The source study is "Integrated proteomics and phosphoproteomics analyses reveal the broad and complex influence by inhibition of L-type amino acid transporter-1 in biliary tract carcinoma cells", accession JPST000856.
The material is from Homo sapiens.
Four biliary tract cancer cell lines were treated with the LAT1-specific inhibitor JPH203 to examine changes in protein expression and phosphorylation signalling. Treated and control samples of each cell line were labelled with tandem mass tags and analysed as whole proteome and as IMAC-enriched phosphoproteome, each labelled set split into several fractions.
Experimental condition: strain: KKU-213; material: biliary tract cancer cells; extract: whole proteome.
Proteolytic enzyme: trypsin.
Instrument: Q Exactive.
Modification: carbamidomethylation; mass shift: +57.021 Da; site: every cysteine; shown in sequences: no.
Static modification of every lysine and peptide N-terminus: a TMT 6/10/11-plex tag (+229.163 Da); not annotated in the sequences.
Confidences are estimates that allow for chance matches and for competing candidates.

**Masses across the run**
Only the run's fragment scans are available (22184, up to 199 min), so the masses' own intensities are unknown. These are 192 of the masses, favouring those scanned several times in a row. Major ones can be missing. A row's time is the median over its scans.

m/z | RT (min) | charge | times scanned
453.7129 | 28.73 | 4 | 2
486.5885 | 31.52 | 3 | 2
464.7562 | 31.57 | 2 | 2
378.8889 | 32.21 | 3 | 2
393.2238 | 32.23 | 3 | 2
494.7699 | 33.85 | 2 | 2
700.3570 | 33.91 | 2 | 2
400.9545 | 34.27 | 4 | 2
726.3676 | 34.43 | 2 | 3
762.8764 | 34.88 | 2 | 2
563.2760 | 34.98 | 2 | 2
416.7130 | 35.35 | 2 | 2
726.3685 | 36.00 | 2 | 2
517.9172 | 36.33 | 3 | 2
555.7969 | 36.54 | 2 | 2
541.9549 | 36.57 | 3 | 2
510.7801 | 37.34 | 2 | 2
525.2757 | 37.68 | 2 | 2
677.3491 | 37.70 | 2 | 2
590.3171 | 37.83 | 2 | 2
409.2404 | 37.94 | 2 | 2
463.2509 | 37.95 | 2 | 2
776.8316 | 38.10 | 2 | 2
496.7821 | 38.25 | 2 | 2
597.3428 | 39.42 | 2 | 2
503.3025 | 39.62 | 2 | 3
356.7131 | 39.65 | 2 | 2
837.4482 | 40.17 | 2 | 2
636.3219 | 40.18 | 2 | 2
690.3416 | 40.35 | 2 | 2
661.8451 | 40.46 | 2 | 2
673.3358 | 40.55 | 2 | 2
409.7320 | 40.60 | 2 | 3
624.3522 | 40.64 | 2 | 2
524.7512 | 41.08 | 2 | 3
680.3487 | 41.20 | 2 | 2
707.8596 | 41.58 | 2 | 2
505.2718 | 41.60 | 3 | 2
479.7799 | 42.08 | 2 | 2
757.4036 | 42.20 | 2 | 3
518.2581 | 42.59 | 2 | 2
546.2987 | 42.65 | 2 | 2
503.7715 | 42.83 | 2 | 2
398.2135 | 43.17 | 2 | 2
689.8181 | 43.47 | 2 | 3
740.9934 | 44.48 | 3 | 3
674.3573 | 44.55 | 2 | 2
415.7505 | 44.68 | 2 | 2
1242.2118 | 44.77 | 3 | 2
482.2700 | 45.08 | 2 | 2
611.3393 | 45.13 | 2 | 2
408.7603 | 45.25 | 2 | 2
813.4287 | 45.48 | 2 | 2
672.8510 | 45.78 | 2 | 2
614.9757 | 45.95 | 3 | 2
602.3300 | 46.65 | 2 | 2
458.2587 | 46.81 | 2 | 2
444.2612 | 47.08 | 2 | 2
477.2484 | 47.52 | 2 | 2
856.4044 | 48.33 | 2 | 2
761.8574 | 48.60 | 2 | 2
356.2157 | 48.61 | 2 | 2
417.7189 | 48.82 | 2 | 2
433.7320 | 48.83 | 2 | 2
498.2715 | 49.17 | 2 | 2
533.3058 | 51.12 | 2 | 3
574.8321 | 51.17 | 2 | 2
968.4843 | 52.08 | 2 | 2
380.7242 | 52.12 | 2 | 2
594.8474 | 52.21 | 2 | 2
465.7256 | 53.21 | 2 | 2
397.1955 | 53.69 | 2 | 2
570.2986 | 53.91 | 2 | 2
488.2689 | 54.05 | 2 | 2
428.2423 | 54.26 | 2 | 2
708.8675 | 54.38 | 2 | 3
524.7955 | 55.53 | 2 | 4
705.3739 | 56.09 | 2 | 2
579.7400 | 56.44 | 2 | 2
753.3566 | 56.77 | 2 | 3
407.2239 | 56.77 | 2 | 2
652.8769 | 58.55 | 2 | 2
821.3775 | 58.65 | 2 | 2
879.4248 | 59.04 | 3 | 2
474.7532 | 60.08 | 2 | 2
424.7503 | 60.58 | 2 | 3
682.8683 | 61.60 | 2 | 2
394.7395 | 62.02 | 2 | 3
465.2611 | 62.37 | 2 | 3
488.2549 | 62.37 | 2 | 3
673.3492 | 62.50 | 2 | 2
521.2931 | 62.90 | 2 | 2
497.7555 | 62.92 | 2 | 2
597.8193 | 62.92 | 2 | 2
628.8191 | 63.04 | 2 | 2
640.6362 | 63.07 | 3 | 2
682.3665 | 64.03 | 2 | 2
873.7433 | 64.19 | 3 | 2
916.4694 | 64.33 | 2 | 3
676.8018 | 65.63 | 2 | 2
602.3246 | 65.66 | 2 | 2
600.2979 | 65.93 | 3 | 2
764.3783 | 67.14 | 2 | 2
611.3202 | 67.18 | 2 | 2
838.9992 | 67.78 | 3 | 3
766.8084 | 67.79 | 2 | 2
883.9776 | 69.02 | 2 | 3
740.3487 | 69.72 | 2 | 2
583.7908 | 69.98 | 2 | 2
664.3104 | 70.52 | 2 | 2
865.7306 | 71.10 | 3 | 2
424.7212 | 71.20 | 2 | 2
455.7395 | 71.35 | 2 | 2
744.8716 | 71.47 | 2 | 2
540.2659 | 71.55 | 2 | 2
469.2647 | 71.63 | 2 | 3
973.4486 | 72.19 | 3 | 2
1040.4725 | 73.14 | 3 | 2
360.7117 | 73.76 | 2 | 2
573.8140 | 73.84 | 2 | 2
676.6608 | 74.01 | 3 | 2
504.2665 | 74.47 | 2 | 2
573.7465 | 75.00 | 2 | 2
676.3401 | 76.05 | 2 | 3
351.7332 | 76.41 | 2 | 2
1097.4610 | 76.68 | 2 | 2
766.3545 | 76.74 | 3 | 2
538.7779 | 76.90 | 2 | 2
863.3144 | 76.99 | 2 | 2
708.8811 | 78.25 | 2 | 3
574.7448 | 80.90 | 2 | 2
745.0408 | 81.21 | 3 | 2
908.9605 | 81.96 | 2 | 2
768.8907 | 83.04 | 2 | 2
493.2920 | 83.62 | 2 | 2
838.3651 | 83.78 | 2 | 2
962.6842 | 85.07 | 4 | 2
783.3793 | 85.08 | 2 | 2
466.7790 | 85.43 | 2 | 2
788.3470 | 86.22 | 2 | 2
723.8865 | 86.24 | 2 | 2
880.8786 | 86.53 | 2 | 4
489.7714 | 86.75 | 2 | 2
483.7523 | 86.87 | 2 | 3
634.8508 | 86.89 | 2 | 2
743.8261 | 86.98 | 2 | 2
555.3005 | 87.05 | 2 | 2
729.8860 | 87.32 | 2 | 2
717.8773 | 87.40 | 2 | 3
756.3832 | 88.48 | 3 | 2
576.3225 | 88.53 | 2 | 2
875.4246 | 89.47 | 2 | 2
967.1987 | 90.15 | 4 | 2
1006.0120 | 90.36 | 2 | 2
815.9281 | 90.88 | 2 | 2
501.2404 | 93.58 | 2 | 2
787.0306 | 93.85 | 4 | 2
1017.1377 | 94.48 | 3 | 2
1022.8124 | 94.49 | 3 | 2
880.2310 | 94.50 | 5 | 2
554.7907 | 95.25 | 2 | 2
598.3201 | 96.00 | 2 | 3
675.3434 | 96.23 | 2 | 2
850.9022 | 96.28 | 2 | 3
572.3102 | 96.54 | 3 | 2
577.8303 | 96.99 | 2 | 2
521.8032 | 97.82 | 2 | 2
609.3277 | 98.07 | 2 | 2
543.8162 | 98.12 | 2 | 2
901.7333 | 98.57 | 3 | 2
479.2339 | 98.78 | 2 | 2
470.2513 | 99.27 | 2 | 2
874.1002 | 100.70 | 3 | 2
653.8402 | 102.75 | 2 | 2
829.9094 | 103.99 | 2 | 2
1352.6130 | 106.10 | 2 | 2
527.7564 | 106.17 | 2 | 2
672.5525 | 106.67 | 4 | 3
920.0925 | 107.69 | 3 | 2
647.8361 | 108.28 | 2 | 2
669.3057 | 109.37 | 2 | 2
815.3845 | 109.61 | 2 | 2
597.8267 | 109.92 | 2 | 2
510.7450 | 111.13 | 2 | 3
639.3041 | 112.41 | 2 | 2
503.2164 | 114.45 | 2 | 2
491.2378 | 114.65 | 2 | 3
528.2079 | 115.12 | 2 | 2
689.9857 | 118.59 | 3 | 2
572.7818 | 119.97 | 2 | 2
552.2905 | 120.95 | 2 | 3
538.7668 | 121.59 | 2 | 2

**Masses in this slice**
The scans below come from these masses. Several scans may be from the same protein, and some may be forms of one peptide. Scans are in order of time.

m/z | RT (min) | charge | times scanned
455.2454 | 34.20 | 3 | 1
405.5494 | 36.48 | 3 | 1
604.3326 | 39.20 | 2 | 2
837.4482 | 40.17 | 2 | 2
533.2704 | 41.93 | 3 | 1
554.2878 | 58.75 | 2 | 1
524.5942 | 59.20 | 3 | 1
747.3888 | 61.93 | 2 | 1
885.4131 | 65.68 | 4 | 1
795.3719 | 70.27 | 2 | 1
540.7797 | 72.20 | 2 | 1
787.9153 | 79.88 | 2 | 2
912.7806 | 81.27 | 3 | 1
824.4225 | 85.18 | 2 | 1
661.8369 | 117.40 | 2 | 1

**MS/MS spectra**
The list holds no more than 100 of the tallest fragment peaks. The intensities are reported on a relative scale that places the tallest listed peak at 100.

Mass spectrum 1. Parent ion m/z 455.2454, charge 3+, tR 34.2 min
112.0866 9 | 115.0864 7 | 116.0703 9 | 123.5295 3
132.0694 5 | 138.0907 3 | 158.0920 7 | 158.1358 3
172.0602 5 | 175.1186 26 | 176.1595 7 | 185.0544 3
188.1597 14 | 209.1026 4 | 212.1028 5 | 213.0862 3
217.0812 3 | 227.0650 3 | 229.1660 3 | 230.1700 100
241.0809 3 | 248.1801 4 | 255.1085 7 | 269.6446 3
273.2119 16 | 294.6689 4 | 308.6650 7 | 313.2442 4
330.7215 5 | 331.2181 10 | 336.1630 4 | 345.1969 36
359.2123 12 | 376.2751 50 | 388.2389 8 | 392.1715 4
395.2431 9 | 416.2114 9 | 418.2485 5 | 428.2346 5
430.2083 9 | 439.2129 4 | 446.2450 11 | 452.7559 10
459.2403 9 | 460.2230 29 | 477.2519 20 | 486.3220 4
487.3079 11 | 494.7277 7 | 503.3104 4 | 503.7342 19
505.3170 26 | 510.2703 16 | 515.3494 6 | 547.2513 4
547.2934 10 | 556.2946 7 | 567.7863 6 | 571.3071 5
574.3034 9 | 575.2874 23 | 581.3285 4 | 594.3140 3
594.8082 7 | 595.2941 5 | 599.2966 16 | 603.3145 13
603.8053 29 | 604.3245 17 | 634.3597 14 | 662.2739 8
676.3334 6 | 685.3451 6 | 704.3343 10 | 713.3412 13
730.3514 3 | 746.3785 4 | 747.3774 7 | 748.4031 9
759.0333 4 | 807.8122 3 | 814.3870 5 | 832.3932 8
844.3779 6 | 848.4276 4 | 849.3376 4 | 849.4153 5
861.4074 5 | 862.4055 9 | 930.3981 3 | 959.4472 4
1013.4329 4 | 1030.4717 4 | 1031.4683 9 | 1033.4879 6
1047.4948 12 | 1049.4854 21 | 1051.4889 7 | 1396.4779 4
Marked peaks: 112.0866 (imm R-NH3) | 230.1700 (tag ion) | 308.6650 (b3++) | 345.1969 (b1) | 376.2751 (y1) | 430.2083 (b5++) | 452.7559 (y5++) | 460.2230 (b2) | 487.3079 (y2-H2O) | 494.7277 (b6++) | 505.3170 (y2) | 510.2703 (y6++) | 599.2966 (b3-NH3) | 634.3597 (y3) | 713.3412 (b4-NH3) | 748.4031 (y4)
Assignment: DDRNEEK
ID confidence: 99%

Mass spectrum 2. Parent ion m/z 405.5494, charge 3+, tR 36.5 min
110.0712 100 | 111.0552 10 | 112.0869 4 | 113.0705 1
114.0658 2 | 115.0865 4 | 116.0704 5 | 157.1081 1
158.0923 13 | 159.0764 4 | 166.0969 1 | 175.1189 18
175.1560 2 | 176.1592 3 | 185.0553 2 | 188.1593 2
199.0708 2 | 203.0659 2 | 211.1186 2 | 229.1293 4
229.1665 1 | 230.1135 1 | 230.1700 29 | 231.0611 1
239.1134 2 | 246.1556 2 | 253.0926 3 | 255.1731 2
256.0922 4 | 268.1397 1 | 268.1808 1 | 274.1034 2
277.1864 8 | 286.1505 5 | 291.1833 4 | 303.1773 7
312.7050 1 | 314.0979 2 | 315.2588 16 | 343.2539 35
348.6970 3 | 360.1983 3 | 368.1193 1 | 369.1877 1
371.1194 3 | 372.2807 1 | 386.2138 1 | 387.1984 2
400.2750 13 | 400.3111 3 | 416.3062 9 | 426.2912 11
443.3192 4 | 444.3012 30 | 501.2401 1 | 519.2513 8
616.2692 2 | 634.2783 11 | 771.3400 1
Marked peaks: 110.0712 (imm H) | 112.0869 (imm R-NH3) | 157.1081 (y1-H2O) | 158.0923 (y1-NH3) | 159.0764 (int. TG) | 175.1189 (y1) | 203.0659 (int. DD-CO) | 211.1186 (int. TH-CO) | 229.1293 (y2-NH3) | 230.1135 (int. TGA) | 230.1700 (tag ion) | 231.0611 (int. DD) | 239.1134 (int. TH) | 246.1556 (y2) | 253.0926 (int. HD) | 256.0922 (int. DTG-H2O) | 274.1034 (int. DTG) | 286.1505 (y3-NH3) | 291.1833 (b3++) | 303.1773 (y3) | 315.2588 (a1) | 343.2539 (b1) | 348.6970 (b4++) | 368.1193 (int. HDD) | 386.2138 (y4-H2O) | 387.1984 (y4-NH3) | 416.3062 (a2) | 426.2912 (b2-H2O) | 444.3012 (b2) | 501.2401 (y5-H2O) | 519.2513 (y5) | 616.2692 (y6-H2O) | 634.2783 (y6) | 771.3400 (y7)
Assignment: LTHDDTGAR
ID confidence: 99%

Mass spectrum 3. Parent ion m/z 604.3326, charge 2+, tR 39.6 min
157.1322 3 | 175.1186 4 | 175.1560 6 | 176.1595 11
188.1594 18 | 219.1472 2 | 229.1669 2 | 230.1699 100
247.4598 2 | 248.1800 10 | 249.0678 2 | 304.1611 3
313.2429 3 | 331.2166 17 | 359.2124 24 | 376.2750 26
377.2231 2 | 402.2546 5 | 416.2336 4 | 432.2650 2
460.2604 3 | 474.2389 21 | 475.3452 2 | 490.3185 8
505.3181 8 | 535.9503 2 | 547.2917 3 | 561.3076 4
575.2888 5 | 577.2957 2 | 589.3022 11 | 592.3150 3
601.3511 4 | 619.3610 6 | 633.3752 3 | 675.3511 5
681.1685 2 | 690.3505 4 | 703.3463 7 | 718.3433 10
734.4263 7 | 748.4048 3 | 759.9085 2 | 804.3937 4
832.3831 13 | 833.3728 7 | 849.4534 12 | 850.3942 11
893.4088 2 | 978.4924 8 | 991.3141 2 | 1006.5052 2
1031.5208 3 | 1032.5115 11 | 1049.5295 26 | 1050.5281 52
Marked peaks: 230.1699 (tag ion) | 331.2166 (a1) | 359.2124 (b1) | 376.2750 (y1) | 432.2650 (a2) | 460.2604 (b2) | 505.3181 (y2) | 547.2917 (a3) | 575.2888 (b3) | 633.3752 (y4) | 675.3511 (a5) | 703.3463 (b5) | 748.4048 (y5) | 804.3937 (a6) | 832.3831 (b6) | 849.4534 (y6)
Assignment: ETDGAQ(+0.98)K
ID confidence: 95%

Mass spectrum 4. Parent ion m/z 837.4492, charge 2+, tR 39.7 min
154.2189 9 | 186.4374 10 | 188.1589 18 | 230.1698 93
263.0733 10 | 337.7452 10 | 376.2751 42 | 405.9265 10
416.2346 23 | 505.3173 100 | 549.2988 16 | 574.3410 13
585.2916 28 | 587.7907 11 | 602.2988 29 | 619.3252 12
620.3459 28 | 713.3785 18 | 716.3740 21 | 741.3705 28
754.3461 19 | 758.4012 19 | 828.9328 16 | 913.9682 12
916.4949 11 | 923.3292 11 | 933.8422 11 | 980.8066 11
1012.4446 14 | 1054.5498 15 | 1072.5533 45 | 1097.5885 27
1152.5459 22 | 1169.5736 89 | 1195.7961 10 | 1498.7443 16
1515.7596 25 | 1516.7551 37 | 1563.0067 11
Marked peaks: 230.1698 (tag ion) | 376.2751 (y1) | 416.2346 (b2) | 505.3173 (y2) | 585.2916 (b9++) | 602.2988 (b4) | 620.3459 (y3) | 741.3705 (b5-NH3) | 758.4012 (b5) | 828.9328 (parent-NH3++) | 916.4949 (y6) | 1054.5498 (b8) | 1152.5459 (b9-NH3) | 1169.5736 (b9)
Assignment: GEGERPAQN(+0.98)EK
ID confidence: 99%

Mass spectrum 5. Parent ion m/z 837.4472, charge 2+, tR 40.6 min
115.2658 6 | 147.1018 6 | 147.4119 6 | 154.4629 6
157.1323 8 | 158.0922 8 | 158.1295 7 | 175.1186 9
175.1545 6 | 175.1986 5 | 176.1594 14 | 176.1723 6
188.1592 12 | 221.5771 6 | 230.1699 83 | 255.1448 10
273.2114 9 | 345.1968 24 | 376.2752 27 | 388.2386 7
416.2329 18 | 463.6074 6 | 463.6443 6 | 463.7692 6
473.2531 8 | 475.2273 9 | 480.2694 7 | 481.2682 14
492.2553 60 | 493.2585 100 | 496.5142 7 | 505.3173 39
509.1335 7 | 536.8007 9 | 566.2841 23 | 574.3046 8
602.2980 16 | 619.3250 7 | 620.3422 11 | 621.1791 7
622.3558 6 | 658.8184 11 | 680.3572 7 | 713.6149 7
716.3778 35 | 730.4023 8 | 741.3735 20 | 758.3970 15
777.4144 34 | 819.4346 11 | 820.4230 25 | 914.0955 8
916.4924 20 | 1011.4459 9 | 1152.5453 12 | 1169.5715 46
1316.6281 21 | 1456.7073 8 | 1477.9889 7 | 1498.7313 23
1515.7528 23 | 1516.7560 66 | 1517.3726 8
Same precursor as scan 4. Recurring here: that scan's b2, b4, b5, b9, y1, y2, y3 and y6.
Marked peaks: 230.1699 (tag ion) | 376.2752 (y1) | 388.2386 (a2) | 416.2329 (b2) | 473.2531 (b3) | 505.3173 (y2) | 536.8007 (y7++) | 574.3046 (a4) | 602.2980 (b4) | 620.3422 (y3) | 730.4023 (a5) | 741.3735 (b5-NH3) | 758.3970 (b5) | 819.4346 (y5) | 916.4924 (y6) | 1152.5453 (b9-NH3) | 1169.5715 (b9)
Assignment: GEGERPAQN(+0.98)EK
ID confidence: 99%

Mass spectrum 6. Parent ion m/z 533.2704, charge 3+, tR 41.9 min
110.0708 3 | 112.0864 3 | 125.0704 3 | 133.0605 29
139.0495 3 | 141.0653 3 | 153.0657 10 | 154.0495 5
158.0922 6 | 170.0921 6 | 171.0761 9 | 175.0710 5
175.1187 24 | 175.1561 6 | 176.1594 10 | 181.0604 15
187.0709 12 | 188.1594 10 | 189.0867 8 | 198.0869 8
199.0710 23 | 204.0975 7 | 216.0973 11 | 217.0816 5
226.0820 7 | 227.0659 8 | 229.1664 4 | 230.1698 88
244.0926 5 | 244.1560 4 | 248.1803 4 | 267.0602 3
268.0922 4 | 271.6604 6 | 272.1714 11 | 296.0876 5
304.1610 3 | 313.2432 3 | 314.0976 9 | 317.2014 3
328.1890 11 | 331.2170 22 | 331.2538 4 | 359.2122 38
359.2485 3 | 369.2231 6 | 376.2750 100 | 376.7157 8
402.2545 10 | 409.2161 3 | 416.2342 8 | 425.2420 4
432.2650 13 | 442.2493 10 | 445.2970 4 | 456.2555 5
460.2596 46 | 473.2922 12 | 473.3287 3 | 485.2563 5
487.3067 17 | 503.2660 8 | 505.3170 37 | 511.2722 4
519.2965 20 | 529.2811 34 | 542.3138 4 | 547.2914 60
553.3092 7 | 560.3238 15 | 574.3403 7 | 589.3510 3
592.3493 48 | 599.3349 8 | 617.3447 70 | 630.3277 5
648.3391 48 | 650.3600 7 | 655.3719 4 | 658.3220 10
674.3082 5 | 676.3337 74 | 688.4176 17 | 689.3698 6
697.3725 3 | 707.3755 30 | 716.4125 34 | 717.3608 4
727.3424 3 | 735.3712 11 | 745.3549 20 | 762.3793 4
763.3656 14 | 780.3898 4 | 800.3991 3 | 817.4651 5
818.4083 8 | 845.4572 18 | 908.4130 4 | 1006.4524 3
Marked peaks: 171.0761 (int. TS-H2O) | 189.0867 (int. TS) | 198.0869 (int. SQ-H2O) | 199.0710 (int. SE-H2O) | 216.0973 (int. SQ) | 217.0816 (int. SE) | 230.1698 (tag ion) | 244.0926 (int. QD) | 244.1560 (y2-H2O++) | 331.2170 (a1) | 359.2122 (b1) | 359.2485 (y1-NH3) | 376.2750 (y1) | 409.2161 (y5-H2O++) | 432.2650 (a2) | 442.2493 (b2-H2O) | 460.2596 (b2) | 487.3067 (y2-H2O) | 505.3170 (y2) | 519.2965 (a3) | 529.2811 (b3-H2O) | 547.2914 (b3) | 574.3403 (y3-H2O) | 592.3493 (y3) | 648.3391 (a4) | 658.3220 (b4-H2O) | 676.3337 (b4) | 689.3698 (y4-H2O) | 707.3755 (y4) | 735.3712 (a5) | 745.3549 (b5-H2O) | 763.3656 (b5) | 818.4083 (y5-NH3) | 1006.4524 (b7)
Assignment: ETSESQDSEK
ID confidence: 99%

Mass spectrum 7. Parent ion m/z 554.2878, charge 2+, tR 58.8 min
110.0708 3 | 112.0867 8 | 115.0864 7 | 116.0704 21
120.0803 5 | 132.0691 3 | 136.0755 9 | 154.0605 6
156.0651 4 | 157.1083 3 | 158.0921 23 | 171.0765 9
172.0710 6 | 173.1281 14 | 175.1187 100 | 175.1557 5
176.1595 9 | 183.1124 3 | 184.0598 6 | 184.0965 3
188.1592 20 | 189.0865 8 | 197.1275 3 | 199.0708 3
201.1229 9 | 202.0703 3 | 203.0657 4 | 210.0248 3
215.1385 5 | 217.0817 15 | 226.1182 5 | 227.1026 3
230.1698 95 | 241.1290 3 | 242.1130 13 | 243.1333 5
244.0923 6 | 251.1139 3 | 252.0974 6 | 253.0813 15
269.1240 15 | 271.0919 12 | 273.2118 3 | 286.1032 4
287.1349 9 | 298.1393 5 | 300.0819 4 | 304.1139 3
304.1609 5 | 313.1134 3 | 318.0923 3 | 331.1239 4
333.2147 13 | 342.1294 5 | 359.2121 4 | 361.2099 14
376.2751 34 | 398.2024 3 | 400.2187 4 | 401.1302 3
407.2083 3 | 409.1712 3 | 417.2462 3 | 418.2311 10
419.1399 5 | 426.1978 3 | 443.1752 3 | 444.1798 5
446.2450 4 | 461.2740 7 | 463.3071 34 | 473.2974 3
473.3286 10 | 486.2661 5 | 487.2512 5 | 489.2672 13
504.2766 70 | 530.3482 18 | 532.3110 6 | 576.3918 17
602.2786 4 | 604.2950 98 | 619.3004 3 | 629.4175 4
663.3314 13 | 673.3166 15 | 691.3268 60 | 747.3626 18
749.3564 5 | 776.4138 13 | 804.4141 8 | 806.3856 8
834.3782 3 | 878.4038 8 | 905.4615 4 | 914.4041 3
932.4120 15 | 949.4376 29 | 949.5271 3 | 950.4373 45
Marked peaks: 112.0867 (imm R-NH3) | 157.1083 (y1-H2O) | 158.0921 (y1-NH3) | 173.1281 (int. SL-CO) | 175.1187 (y1) | 183.1124 (int. SL-H2O) | 201.1229 (int. SL) | 203.0657 (int. N(+0.98)S) | 215.1385 (int. LE-CO) | 230.1698 (tag ion) | 243.1333 (int. LE) | 244.0923 (int. GAN(+0.98)) | 287.1349 (y2-NH3) | 304.1609 (y2) | 331.1239 (int. GAN(+0.98)S) | 333.2147 (a1) | 361.2099 (b1) | 400.2187 (b2-H2O) | 417.2462 (y3) | 418.2311 (b2) | 461.2740 (a3) | 486.2661 (y4-H2O) | 487.2512 (y4-NH3) | 489.2672 (b3) | 504.2766 (y4) | 602.2786 (y5-NH3) | 604.2950 (b4) | 619.3004 (y5) | 663.3314 (a5) | 673.3166 (b5-H2O) | 691.3268 (b5) | 747.3626 (y7) | 776.4138 (a6) | 804.4141 (b6)
Assignment: MGAN(+0.98)SLER
ID confidence: 99%

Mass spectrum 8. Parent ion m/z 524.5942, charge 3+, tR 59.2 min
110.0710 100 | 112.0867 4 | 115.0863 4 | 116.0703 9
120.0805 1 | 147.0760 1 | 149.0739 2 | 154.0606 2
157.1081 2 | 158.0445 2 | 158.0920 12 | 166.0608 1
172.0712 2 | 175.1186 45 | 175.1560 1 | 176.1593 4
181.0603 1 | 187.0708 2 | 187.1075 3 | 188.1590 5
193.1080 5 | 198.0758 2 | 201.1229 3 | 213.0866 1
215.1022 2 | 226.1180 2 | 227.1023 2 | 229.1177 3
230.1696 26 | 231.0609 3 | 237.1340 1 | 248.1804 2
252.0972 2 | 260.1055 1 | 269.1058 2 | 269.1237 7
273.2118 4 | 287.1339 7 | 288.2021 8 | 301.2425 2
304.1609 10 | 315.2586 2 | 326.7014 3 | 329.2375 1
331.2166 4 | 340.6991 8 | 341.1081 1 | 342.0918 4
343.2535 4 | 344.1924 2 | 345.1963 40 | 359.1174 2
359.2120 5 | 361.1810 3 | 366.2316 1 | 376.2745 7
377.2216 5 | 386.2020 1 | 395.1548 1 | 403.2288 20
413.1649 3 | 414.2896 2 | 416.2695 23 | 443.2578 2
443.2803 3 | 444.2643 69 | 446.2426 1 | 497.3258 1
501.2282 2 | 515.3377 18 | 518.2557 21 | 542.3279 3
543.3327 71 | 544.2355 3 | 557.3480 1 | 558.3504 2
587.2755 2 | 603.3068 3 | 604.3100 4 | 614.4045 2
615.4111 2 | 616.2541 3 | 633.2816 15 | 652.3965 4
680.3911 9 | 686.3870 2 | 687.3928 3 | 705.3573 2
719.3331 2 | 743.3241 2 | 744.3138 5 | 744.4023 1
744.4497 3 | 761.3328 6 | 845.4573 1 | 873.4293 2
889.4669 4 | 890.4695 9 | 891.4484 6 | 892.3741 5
Marked peaks: 110.0710 (imm H) | 112.0867 (imm R-NH3) | 157.1081 (y1-H2O) | 158.0920 (y1-NH3) | 175.1186 (y1) | 187.1075 (int. DV-CO) | 201.1229 (int. VE-CO) | 215.1022 (int. DV) | 229.1177 (int. VE) | 230.1696 (tag ion) | 231.0609 (int. N(+0.98)D) | 237.1340 (int. VH) | 260.1055 (int. MQ) | 269.1058 (int. HM) | 287.1339 (y2-NH3) | 304.1609 (y2) | 340.6991 (b4++) | 345.1963 (b1) | 359.1174 (int. QN(+0.98)D) | 386.2020 (y3-NH3) | 403.2288 (y3) | 416.2695 (a2) | 444.2643 (b2) | 501.2282 (y4-NH3) | 515.3377 (a3) | 518.2557 (y4) | 543.3327 (b3) | 616.2541 (y5-NH3) | 633.2816 (y5) | 652.3965 (a4) | 680.3911 (b4) | 743.3241 (y6-H2O) | 744.3138 (y6-NH3) | 761.3328 (y6) | 892.3741 (y7)
Assignment: DVVHMQN(+0.98)DVER
ID confidence: 99%

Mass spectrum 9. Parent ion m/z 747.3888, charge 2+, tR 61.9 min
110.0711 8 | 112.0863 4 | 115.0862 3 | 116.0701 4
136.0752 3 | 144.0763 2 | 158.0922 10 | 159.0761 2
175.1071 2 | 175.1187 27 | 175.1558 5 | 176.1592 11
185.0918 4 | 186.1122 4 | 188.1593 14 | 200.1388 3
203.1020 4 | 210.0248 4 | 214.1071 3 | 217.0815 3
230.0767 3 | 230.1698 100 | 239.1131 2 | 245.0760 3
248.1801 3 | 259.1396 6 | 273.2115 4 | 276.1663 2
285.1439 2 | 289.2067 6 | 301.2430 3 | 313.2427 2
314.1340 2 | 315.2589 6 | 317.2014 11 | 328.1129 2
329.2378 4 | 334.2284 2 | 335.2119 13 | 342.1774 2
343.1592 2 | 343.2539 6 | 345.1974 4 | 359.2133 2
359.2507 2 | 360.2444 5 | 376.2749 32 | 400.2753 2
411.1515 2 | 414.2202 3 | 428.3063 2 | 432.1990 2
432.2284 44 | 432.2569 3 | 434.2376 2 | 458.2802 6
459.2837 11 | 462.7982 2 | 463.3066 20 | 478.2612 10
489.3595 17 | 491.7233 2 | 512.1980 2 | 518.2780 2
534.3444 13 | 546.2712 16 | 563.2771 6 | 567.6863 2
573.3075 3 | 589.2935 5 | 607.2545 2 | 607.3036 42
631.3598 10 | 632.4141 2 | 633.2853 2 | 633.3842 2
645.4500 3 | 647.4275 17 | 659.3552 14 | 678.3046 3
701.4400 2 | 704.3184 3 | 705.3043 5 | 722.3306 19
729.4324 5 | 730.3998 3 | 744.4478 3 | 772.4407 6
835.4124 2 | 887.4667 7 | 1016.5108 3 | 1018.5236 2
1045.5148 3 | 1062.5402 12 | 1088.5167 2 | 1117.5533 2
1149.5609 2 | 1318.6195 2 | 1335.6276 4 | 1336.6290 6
Marked peaks: 112.0863 (imm R-NH3) | 158.0922 (y1-NH3) | 175.1187 (y1) | 230.1698 (tag ion) | 259.1396 (y2-NH3) | 276.1663 (y2) | 289.2067 (a1) | 317.2014 (b1) | 343.1592 (int. N(+0.98)NI) | 414.2202 (b2-H2O) | 432.2284 (b2) | 478.2612 (y4) | 518.2780 (a3) | 546.2712 (b3) | 589.2935 (y10++) | 607.3036 (y5) | 631.3598 (a4) | 659.3552 (b4) | 704.3184 (y6-H2O) | 705.3043 (y6-NH3) | 722.3306 (y6) | 744.4478 (a5) | 772.4407 (b5) | 835.4124 (y7) | 887.4667 (b6) | 1016.5108 (b7) | 1045.5148 (y9-NH3) | 1062.5402 (y9) | 1117.5533 (b8)
Assignment: SN(+0.98)NIIN(+0.98)ETTTR
ID confidence: 99%

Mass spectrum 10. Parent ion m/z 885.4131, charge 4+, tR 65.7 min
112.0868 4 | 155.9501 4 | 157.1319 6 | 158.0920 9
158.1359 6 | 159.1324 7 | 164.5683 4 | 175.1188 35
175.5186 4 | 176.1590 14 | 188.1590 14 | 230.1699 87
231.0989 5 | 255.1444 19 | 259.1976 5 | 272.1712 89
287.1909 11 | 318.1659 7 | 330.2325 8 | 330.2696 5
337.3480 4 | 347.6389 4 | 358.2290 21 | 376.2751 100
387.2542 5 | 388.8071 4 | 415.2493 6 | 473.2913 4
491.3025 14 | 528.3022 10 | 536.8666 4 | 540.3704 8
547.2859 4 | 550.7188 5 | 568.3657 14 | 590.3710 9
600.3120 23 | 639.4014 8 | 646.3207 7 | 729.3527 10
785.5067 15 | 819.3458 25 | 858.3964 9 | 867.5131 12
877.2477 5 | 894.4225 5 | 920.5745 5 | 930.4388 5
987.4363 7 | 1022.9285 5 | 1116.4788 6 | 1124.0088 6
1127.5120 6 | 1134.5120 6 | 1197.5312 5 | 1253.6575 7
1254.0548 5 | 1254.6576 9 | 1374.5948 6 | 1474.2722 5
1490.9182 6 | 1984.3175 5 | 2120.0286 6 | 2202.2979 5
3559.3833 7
Marked peaks: 112.0868 (imm R-NH3) | 158.0920 (y1-NH3) | 175.1188 (y1) | 230.1699 (tag ion) | 255.1444 (y2-NH3) | 259.1976 (a1) | 272.1712 (y2) | 287.1909 (b1) | 387.2542 (a2) | 415.2493 (b2) | 547.2859 (a3) | 600.3120 (y6) | 646.3207 (b7++) | 729.3527 (y7) | 819.3458 (b5) | 858.3964 (y8) | 930.4388 (y14++) | 987.4363 (y9) | 1116.4788 (y10) | 1124.0088 (y17++)
Assignment: GQCEDKDEEEKEEQEEEEGAAEPR isolated at M+1
ID confidence: 99%

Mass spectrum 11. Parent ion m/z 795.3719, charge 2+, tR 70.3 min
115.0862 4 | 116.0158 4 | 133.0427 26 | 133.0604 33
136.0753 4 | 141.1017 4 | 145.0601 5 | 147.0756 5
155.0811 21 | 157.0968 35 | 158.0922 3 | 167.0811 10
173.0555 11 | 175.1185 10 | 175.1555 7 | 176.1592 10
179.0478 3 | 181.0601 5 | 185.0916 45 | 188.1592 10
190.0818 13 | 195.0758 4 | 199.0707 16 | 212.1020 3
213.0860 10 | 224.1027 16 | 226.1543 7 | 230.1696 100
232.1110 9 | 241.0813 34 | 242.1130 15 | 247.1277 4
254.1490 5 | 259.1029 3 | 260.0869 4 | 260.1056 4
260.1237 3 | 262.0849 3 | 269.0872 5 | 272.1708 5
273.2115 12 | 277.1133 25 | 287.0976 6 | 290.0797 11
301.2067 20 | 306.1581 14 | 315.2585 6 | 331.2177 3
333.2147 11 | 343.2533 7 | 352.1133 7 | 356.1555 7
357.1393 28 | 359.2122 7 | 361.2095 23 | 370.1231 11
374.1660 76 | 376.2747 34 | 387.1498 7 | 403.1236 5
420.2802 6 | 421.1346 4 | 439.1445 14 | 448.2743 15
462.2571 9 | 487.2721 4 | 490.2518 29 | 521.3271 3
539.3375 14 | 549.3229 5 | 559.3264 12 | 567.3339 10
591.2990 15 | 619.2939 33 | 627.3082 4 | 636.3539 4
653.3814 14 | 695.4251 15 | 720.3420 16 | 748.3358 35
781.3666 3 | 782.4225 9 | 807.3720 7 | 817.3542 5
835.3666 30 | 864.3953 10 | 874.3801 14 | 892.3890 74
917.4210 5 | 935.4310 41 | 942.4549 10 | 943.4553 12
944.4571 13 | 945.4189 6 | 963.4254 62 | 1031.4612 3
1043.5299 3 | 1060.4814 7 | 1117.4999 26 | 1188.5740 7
Marked peaks: 133.0604 (y1) | 145.0601 (int. SG) | 155.0811 (int. PG) | 157.0968 (int. GV) | 167.0811 (int. PS-H2O) | 173.0555 (y2-NH3) | 185.0916 (int. PS) | 190.0818 (y2) | 224.1027 (int. PSG-H2O) | 230.1696 (tag ion) | 242.1130 (int. PSG) | 254.1490 (int. PGV) | 259.1029 (y3-H2O) | 260.0869 (y3-NH3) | 277.1133 (y3) | 333.2147 (a1) | 356.1555 (y4-H2O) | 357.1393 (y4-NH3) | 361.2095 (b1) | 374.1660 (y4) | 462.2571 (a2) | 490.2518 (b2) | 591.2990 (a3) | 619.2939 (b3) | 627.3082 (y7) | 720.3420 (a4) | 748.3358 (b4) | 807.3720 (a5) | 817.3542 (b5-H2O) | 835.3666 (b5) | 864.3953 (a6) | 874.3801 (b6-H2O) | 892.3890 (b6) | 935.4310 (a7) | 945.4189 (b7-H2O) | 963.4254 (b7) | 1060.4814 (b8) | 1117.4999 (b9)
Assignment: MEEESGAPGVPSGN
ID confidence: 99%

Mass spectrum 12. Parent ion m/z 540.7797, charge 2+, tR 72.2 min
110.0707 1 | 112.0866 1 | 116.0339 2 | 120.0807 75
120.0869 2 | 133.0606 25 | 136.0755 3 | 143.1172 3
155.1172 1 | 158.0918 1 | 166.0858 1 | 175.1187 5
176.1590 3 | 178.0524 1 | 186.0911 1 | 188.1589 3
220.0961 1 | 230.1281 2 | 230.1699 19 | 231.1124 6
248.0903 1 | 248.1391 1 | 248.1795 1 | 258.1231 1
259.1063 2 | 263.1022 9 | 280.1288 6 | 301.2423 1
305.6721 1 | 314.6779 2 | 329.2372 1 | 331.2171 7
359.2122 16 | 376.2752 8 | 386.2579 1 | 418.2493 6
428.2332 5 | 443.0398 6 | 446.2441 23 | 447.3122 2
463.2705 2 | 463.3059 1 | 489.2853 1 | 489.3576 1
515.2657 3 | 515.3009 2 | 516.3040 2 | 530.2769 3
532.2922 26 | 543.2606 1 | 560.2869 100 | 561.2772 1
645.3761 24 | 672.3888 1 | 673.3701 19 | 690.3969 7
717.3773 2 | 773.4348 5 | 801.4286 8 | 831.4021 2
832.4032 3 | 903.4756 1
Marked peaks: 116.0339 (y1-NH3) | 120.0807 (imm F) | 133.0606 (y1) | 230.1699 (tag ion) | 263.1022 (y2-NH3) | 280.1288 (y2) | 331.2171 (a1) | 359.2122 (b1) | 418.2493 (a2) | 428.2332 (b2-H2O) | 446.2441 (b2) | 532.2922 (a3) | 543.2606 (b3-NH3) | 560.2869 (b3) | 645.3761 (a4) | 673.3701 (b4) | 773.4348 (a5) | 801.4286 (b5)
Assignment: ESNIQFN
ID confidence: 99%

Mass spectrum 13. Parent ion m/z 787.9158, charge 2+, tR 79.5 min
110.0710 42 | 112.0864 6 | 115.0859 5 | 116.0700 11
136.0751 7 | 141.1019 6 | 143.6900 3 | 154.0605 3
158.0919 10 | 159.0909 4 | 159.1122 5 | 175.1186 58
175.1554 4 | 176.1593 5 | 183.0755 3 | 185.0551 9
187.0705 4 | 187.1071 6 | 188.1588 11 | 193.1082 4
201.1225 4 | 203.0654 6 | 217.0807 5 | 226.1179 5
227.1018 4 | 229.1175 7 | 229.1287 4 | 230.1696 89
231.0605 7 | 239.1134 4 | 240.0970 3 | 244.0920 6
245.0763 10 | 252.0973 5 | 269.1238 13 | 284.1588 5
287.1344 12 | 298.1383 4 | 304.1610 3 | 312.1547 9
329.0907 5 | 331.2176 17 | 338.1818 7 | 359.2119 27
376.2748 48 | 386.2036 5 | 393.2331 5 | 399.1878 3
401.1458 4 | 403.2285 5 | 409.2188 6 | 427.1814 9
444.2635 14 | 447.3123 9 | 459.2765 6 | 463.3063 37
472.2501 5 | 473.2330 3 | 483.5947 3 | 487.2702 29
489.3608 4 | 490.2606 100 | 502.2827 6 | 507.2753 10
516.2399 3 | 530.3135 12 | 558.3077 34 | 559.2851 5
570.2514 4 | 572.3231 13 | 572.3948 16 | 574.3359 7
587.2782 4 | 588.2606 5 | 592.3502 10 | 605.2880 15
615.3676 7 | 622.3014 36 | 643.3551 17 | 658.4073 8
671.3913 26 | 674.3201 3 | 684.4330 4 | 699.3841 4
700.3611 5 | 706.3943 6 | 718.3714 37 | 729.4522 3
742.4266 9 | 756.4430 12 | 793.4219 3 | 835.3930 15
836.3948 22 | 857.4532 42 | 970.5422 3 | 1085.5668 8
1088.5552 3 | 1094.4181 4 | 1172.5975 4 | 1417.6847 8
Marked peaks: 112.0864 (imm R-NH3) | 158.0919 (y1-NH3) | 159.1122 (int. SV-CO) | 175.1186 (y1) | 185.0551 (int. N(+0.98)S-H2O) | 187.0705 (int. AD) | 187.1071 (int. SV) | 201.1225 (int. DL-CO) | 203.0654 (int. N(+0.98)S) | 229.1175 (int. DL) | 230.1696 (tag ion) | 287.1344 (y2-NH3) | 304.1610 (y2) | 331.2176 (a1) | 359.2119 (b1) | 386.2036 (y3-NH3) | 403.2285 (y3) | 459.2765 (a2) | 472.2501 (y4-H2O) | 473.2330 (y4-NH3) | 487.2702 (b2) | 490.2606 (y4) | 530.3135 (a3) | 558.3077 (b3) | 587.2782 (y5-H2O) | 588.2606 (y5-NH3) | 605.2880 (y5) | 671.3913 (b4) | 700.3611 (y6-H2O) | 718.3714 (y6) | 742.4266 (b5) | 857.4532 (b6) | 970.5422 (b7) | 1085.5668 (b8) | 1088.5552 (y10) | 1172.5975 (b9)
Assignment: EQALADLN(+0.98)SVER
ID confidence: 99%

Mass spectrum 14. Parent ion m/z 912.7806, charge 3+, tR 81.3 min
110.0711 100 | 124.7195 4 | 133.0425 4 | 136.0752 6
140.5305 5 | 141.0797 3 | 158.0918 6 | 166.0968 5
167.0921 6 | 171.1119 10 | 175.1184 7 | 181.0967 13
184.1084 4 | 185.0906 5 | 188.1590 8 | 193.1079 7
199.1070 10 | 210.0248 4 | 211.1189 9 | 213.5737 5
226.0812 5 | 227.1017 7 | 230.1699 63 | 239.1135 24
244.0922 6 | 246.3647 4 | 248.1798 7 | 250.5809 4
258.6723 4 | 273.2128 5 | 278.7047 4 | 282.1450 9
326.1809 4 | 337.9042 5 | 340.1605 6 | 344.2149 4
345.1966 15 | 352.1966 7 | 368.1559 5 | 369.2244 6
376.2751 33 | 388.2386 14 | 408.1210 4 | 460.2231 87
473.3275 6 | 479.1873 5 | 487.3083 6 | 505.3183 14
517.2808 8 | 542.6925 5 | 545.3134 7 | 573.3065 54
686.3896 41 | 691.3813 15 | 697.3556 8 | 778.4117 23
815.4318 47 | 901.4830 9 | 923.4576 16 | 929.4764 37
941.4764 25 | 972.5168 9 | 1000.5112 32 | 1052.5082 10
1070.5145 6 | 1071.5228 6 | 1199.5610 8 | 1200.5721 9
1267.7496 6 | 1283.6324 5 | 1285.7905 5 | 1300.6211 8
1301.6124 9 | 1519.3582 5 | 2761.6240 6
Marked peaks: 110.0711 (imm H) | 136.0752 (imm Y) | 171.1119 (int. PT-CO) | 181.0967 (int. PT-H2O) | 199.1070 (int. PT) | 211.1189 (int. TH-CO) | 226.0812 (int. EN-H2O) | 230.1699 (tag ion) | 239.1135 (int. TH) | 244.0922 (int. EN) | 340.1605 (int. TTH) | 345.1966 (b1) | 368.1559 (int. HTE) | 376.2751 (y1) | 460.2231 (b2) | 487.3083 (y2-H2O) | 505.3183 (y2) | 545.3134 (a3) | 573.3065 (b3) | 686.3896 (b4) | 691.3813 (y4) | 778.4117 (y5) | 815.4318 (b5) | 901.4830 (a6) | 923.4576 (y6-H2O) | 929.4764 (b6) | 941.4764 (y6) | 972.5168 (a7) | 1000.5112 (b7) | 1052.5082 (y7-H2O) | 1070.5145 (y7) | 1071.5228 (y7 isotope) | 1199.5610 (y8) | 1200.5721 (y8 isotope)
Assignment: DDIIENAPTTHTEEYSGEEK
ID confidence: 99%

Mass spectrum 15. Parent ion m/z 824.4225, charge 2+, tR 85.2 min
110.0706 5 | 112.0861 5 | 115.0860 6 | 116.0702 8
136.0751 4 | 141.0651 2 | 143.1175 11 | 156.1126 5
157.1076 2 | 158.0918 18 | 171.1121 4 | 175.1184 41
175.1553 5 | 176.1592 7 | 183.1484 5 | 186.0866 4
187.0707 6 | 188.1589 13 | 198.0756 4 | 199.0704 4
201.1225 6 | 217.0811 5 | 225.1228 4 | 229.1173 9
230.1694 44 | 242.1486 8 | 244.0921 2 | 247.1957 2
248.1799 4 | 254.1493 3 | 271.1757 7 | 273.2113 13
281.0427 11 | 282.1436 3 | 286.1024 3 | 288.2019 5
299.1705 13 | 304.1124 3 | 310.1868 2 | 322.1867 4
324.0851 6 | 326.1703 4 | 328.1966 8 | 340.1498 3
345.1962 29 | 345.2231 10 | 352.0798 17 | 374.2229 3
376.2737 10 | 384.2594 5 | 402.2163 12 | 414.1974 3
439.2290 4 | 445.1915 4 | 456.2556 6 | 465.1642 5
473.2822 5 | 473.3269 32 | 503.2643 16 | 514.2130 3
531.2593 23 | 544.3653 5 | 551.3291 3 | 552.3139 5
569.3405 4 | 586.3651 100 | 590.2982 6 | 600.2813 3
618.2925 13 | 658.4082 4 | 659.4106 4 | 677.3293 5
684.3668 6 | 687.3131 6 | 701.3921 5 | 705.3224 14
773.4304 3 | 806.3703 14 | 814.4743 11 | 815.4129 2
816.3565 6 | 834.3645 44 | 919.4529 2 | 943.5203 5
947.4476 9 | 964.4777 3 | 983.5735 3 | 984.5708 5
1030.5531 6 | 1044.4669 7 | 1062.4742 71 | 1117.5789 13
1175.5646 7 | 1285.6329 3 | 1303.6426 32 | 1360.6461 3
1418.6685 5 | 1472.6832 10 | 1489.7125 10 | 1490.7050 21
Marked peaks: 112.0861 (imm R-NH3) | 143.1175 (int. GI-CO) | 157.1076 (y1-H2O) | 158.0918 (y1-NH3) | 171.1121 (int. GI) | 175.1184 (y1) | 186.0866 (int. QG) | 187.0707 (int. GE) | 199.0704 (int. ES-H2O) | 201.1225 (int. LD-CO) | 217.0811 (int. ES) | 229.1173 (int. LD) | 230.1694 (tag ion) | 242.1486 (int. LQ) | 271.1757 (y2-NH3) | 286.1024 (int. ESS-H2O) | 288.2019 (y2) | 299.1705 (int. LQG) | 304.1124 (int. ESS) | 328.1966 (y3-NH3) | 345.1962 (b1) | 345.2231 (y3) | 374.2229 (a2) | 402.2163 (b2) | 414.1974 (int. DLQG) | 445.1915 (int. SELD) | 456.2556 (y4-NH3) | 473.2822 (y4) | 503.2643 (a3) | 531.2593 (b3) | 569.3405 (y5-NH3) | 586.3651 (y5) | 590.2982 (a4) | 600.2813 (b4-H2O) | 618.2925 (b4) | 677.3293 (a5) | 684.3668 (y6-NH3) | 687.3131 (b5-H2O) | 701.3921 (y6) | 705.3224 (b5) | 806.3703 (a6) | 814.4743 (y7) | 815.4129 (parent-H2O++) | 816.3565 (b6-H2O) | 834.3645 (b6) | 919.4529 (a7) | 943.5203 (y8) | 947.4476 (b7) | 1030.5531 (y9) | 1044.4669 (b8-H2O) | 1062.4742 (b8) | 1117.5789 (y10) | 1175.5646 (b9) | 1360.6461 (b11)
Assignment: N(+0.98)GESSELDLQGIR
ID confidence: 99%

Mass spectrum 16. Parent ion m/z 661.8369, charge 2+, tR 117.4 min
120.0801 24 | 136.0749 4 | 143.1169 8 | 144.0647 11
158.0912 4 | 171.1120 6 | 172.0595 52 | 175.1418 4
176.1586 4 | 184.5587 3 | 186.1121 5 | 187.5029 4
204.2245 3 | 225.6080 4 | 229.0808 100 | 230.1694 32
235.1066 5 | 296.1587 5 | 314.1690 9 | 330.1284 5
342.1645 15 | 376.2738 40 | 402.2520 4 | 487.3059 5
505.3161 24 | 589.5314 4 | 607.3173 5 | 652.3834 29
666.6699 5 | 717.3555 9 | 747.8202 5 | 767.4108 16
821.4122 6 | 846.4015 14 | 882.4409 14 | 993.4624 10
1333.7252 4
Marked peaks: none
Assignment: no reliable match

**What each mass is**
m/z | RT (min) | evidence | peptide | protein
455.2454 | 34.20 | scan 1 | DDRNEEK | EZR
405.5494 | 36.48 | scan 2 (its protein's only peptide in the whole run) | LTHDDTGAR | PITRM1 (rests on one peptide)
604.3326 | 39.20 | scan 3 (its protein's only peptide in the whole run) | ETDGAQ(+0.98)K | ING1 (rests on one peptide)
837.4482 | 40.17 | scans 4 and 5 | GEGERPAQN(+0.98)EK | HNRNPM
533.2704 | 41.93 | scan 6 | ETSESQDSEK | MRPS31
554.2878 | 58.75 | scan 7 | MGAN(+0.98)SLER | HNRNPM
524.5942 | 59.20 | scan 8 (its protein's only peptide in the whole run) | DVVHMQN(+0.98)DVER | PHF2 (rests on one peptide)
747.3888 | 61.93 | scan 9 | SN(+0.98)NIIN(+0.98)ETTTR | SMC4
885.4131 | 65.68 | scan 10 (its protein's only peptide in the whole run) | GQCEDKDEEEKEEQEEEEGAAEPR isolated at M+1 | CAPN15 (rests on one peptide)
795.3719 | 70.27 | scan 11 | MEEESGAPGVPSGN | HNRNPM
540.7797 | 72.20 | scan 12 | ESNIQFN | MRPS31
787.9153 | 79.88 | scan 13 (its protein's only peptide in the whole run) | EQALADLN(+0.98)SVER | TACC1 (rests on one peptide)
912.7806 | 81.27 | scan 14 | DDIIENAPTTHTEEYSGEEK | PRMT5
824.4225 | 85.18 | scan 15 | N(+0.98)GESSELDLQGIR | CNPY2
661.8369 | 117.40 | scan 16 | unknown | -

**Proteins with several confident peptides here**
- Scans 4, 5, 7 and 11: 3 peptides of Heterogeneous nuclear ribonucleoprotein M (HNRNPM, P52272). These scans cover residues 18-31, 38-48 and 571-578 of its 730 residues.
- Scans 6 and 12: 2 peptides of Small ribosomal subunit protein mS31 (MRPS31, Q92665). These scans cover residues 83-92 and 389-395 of its 395 residues.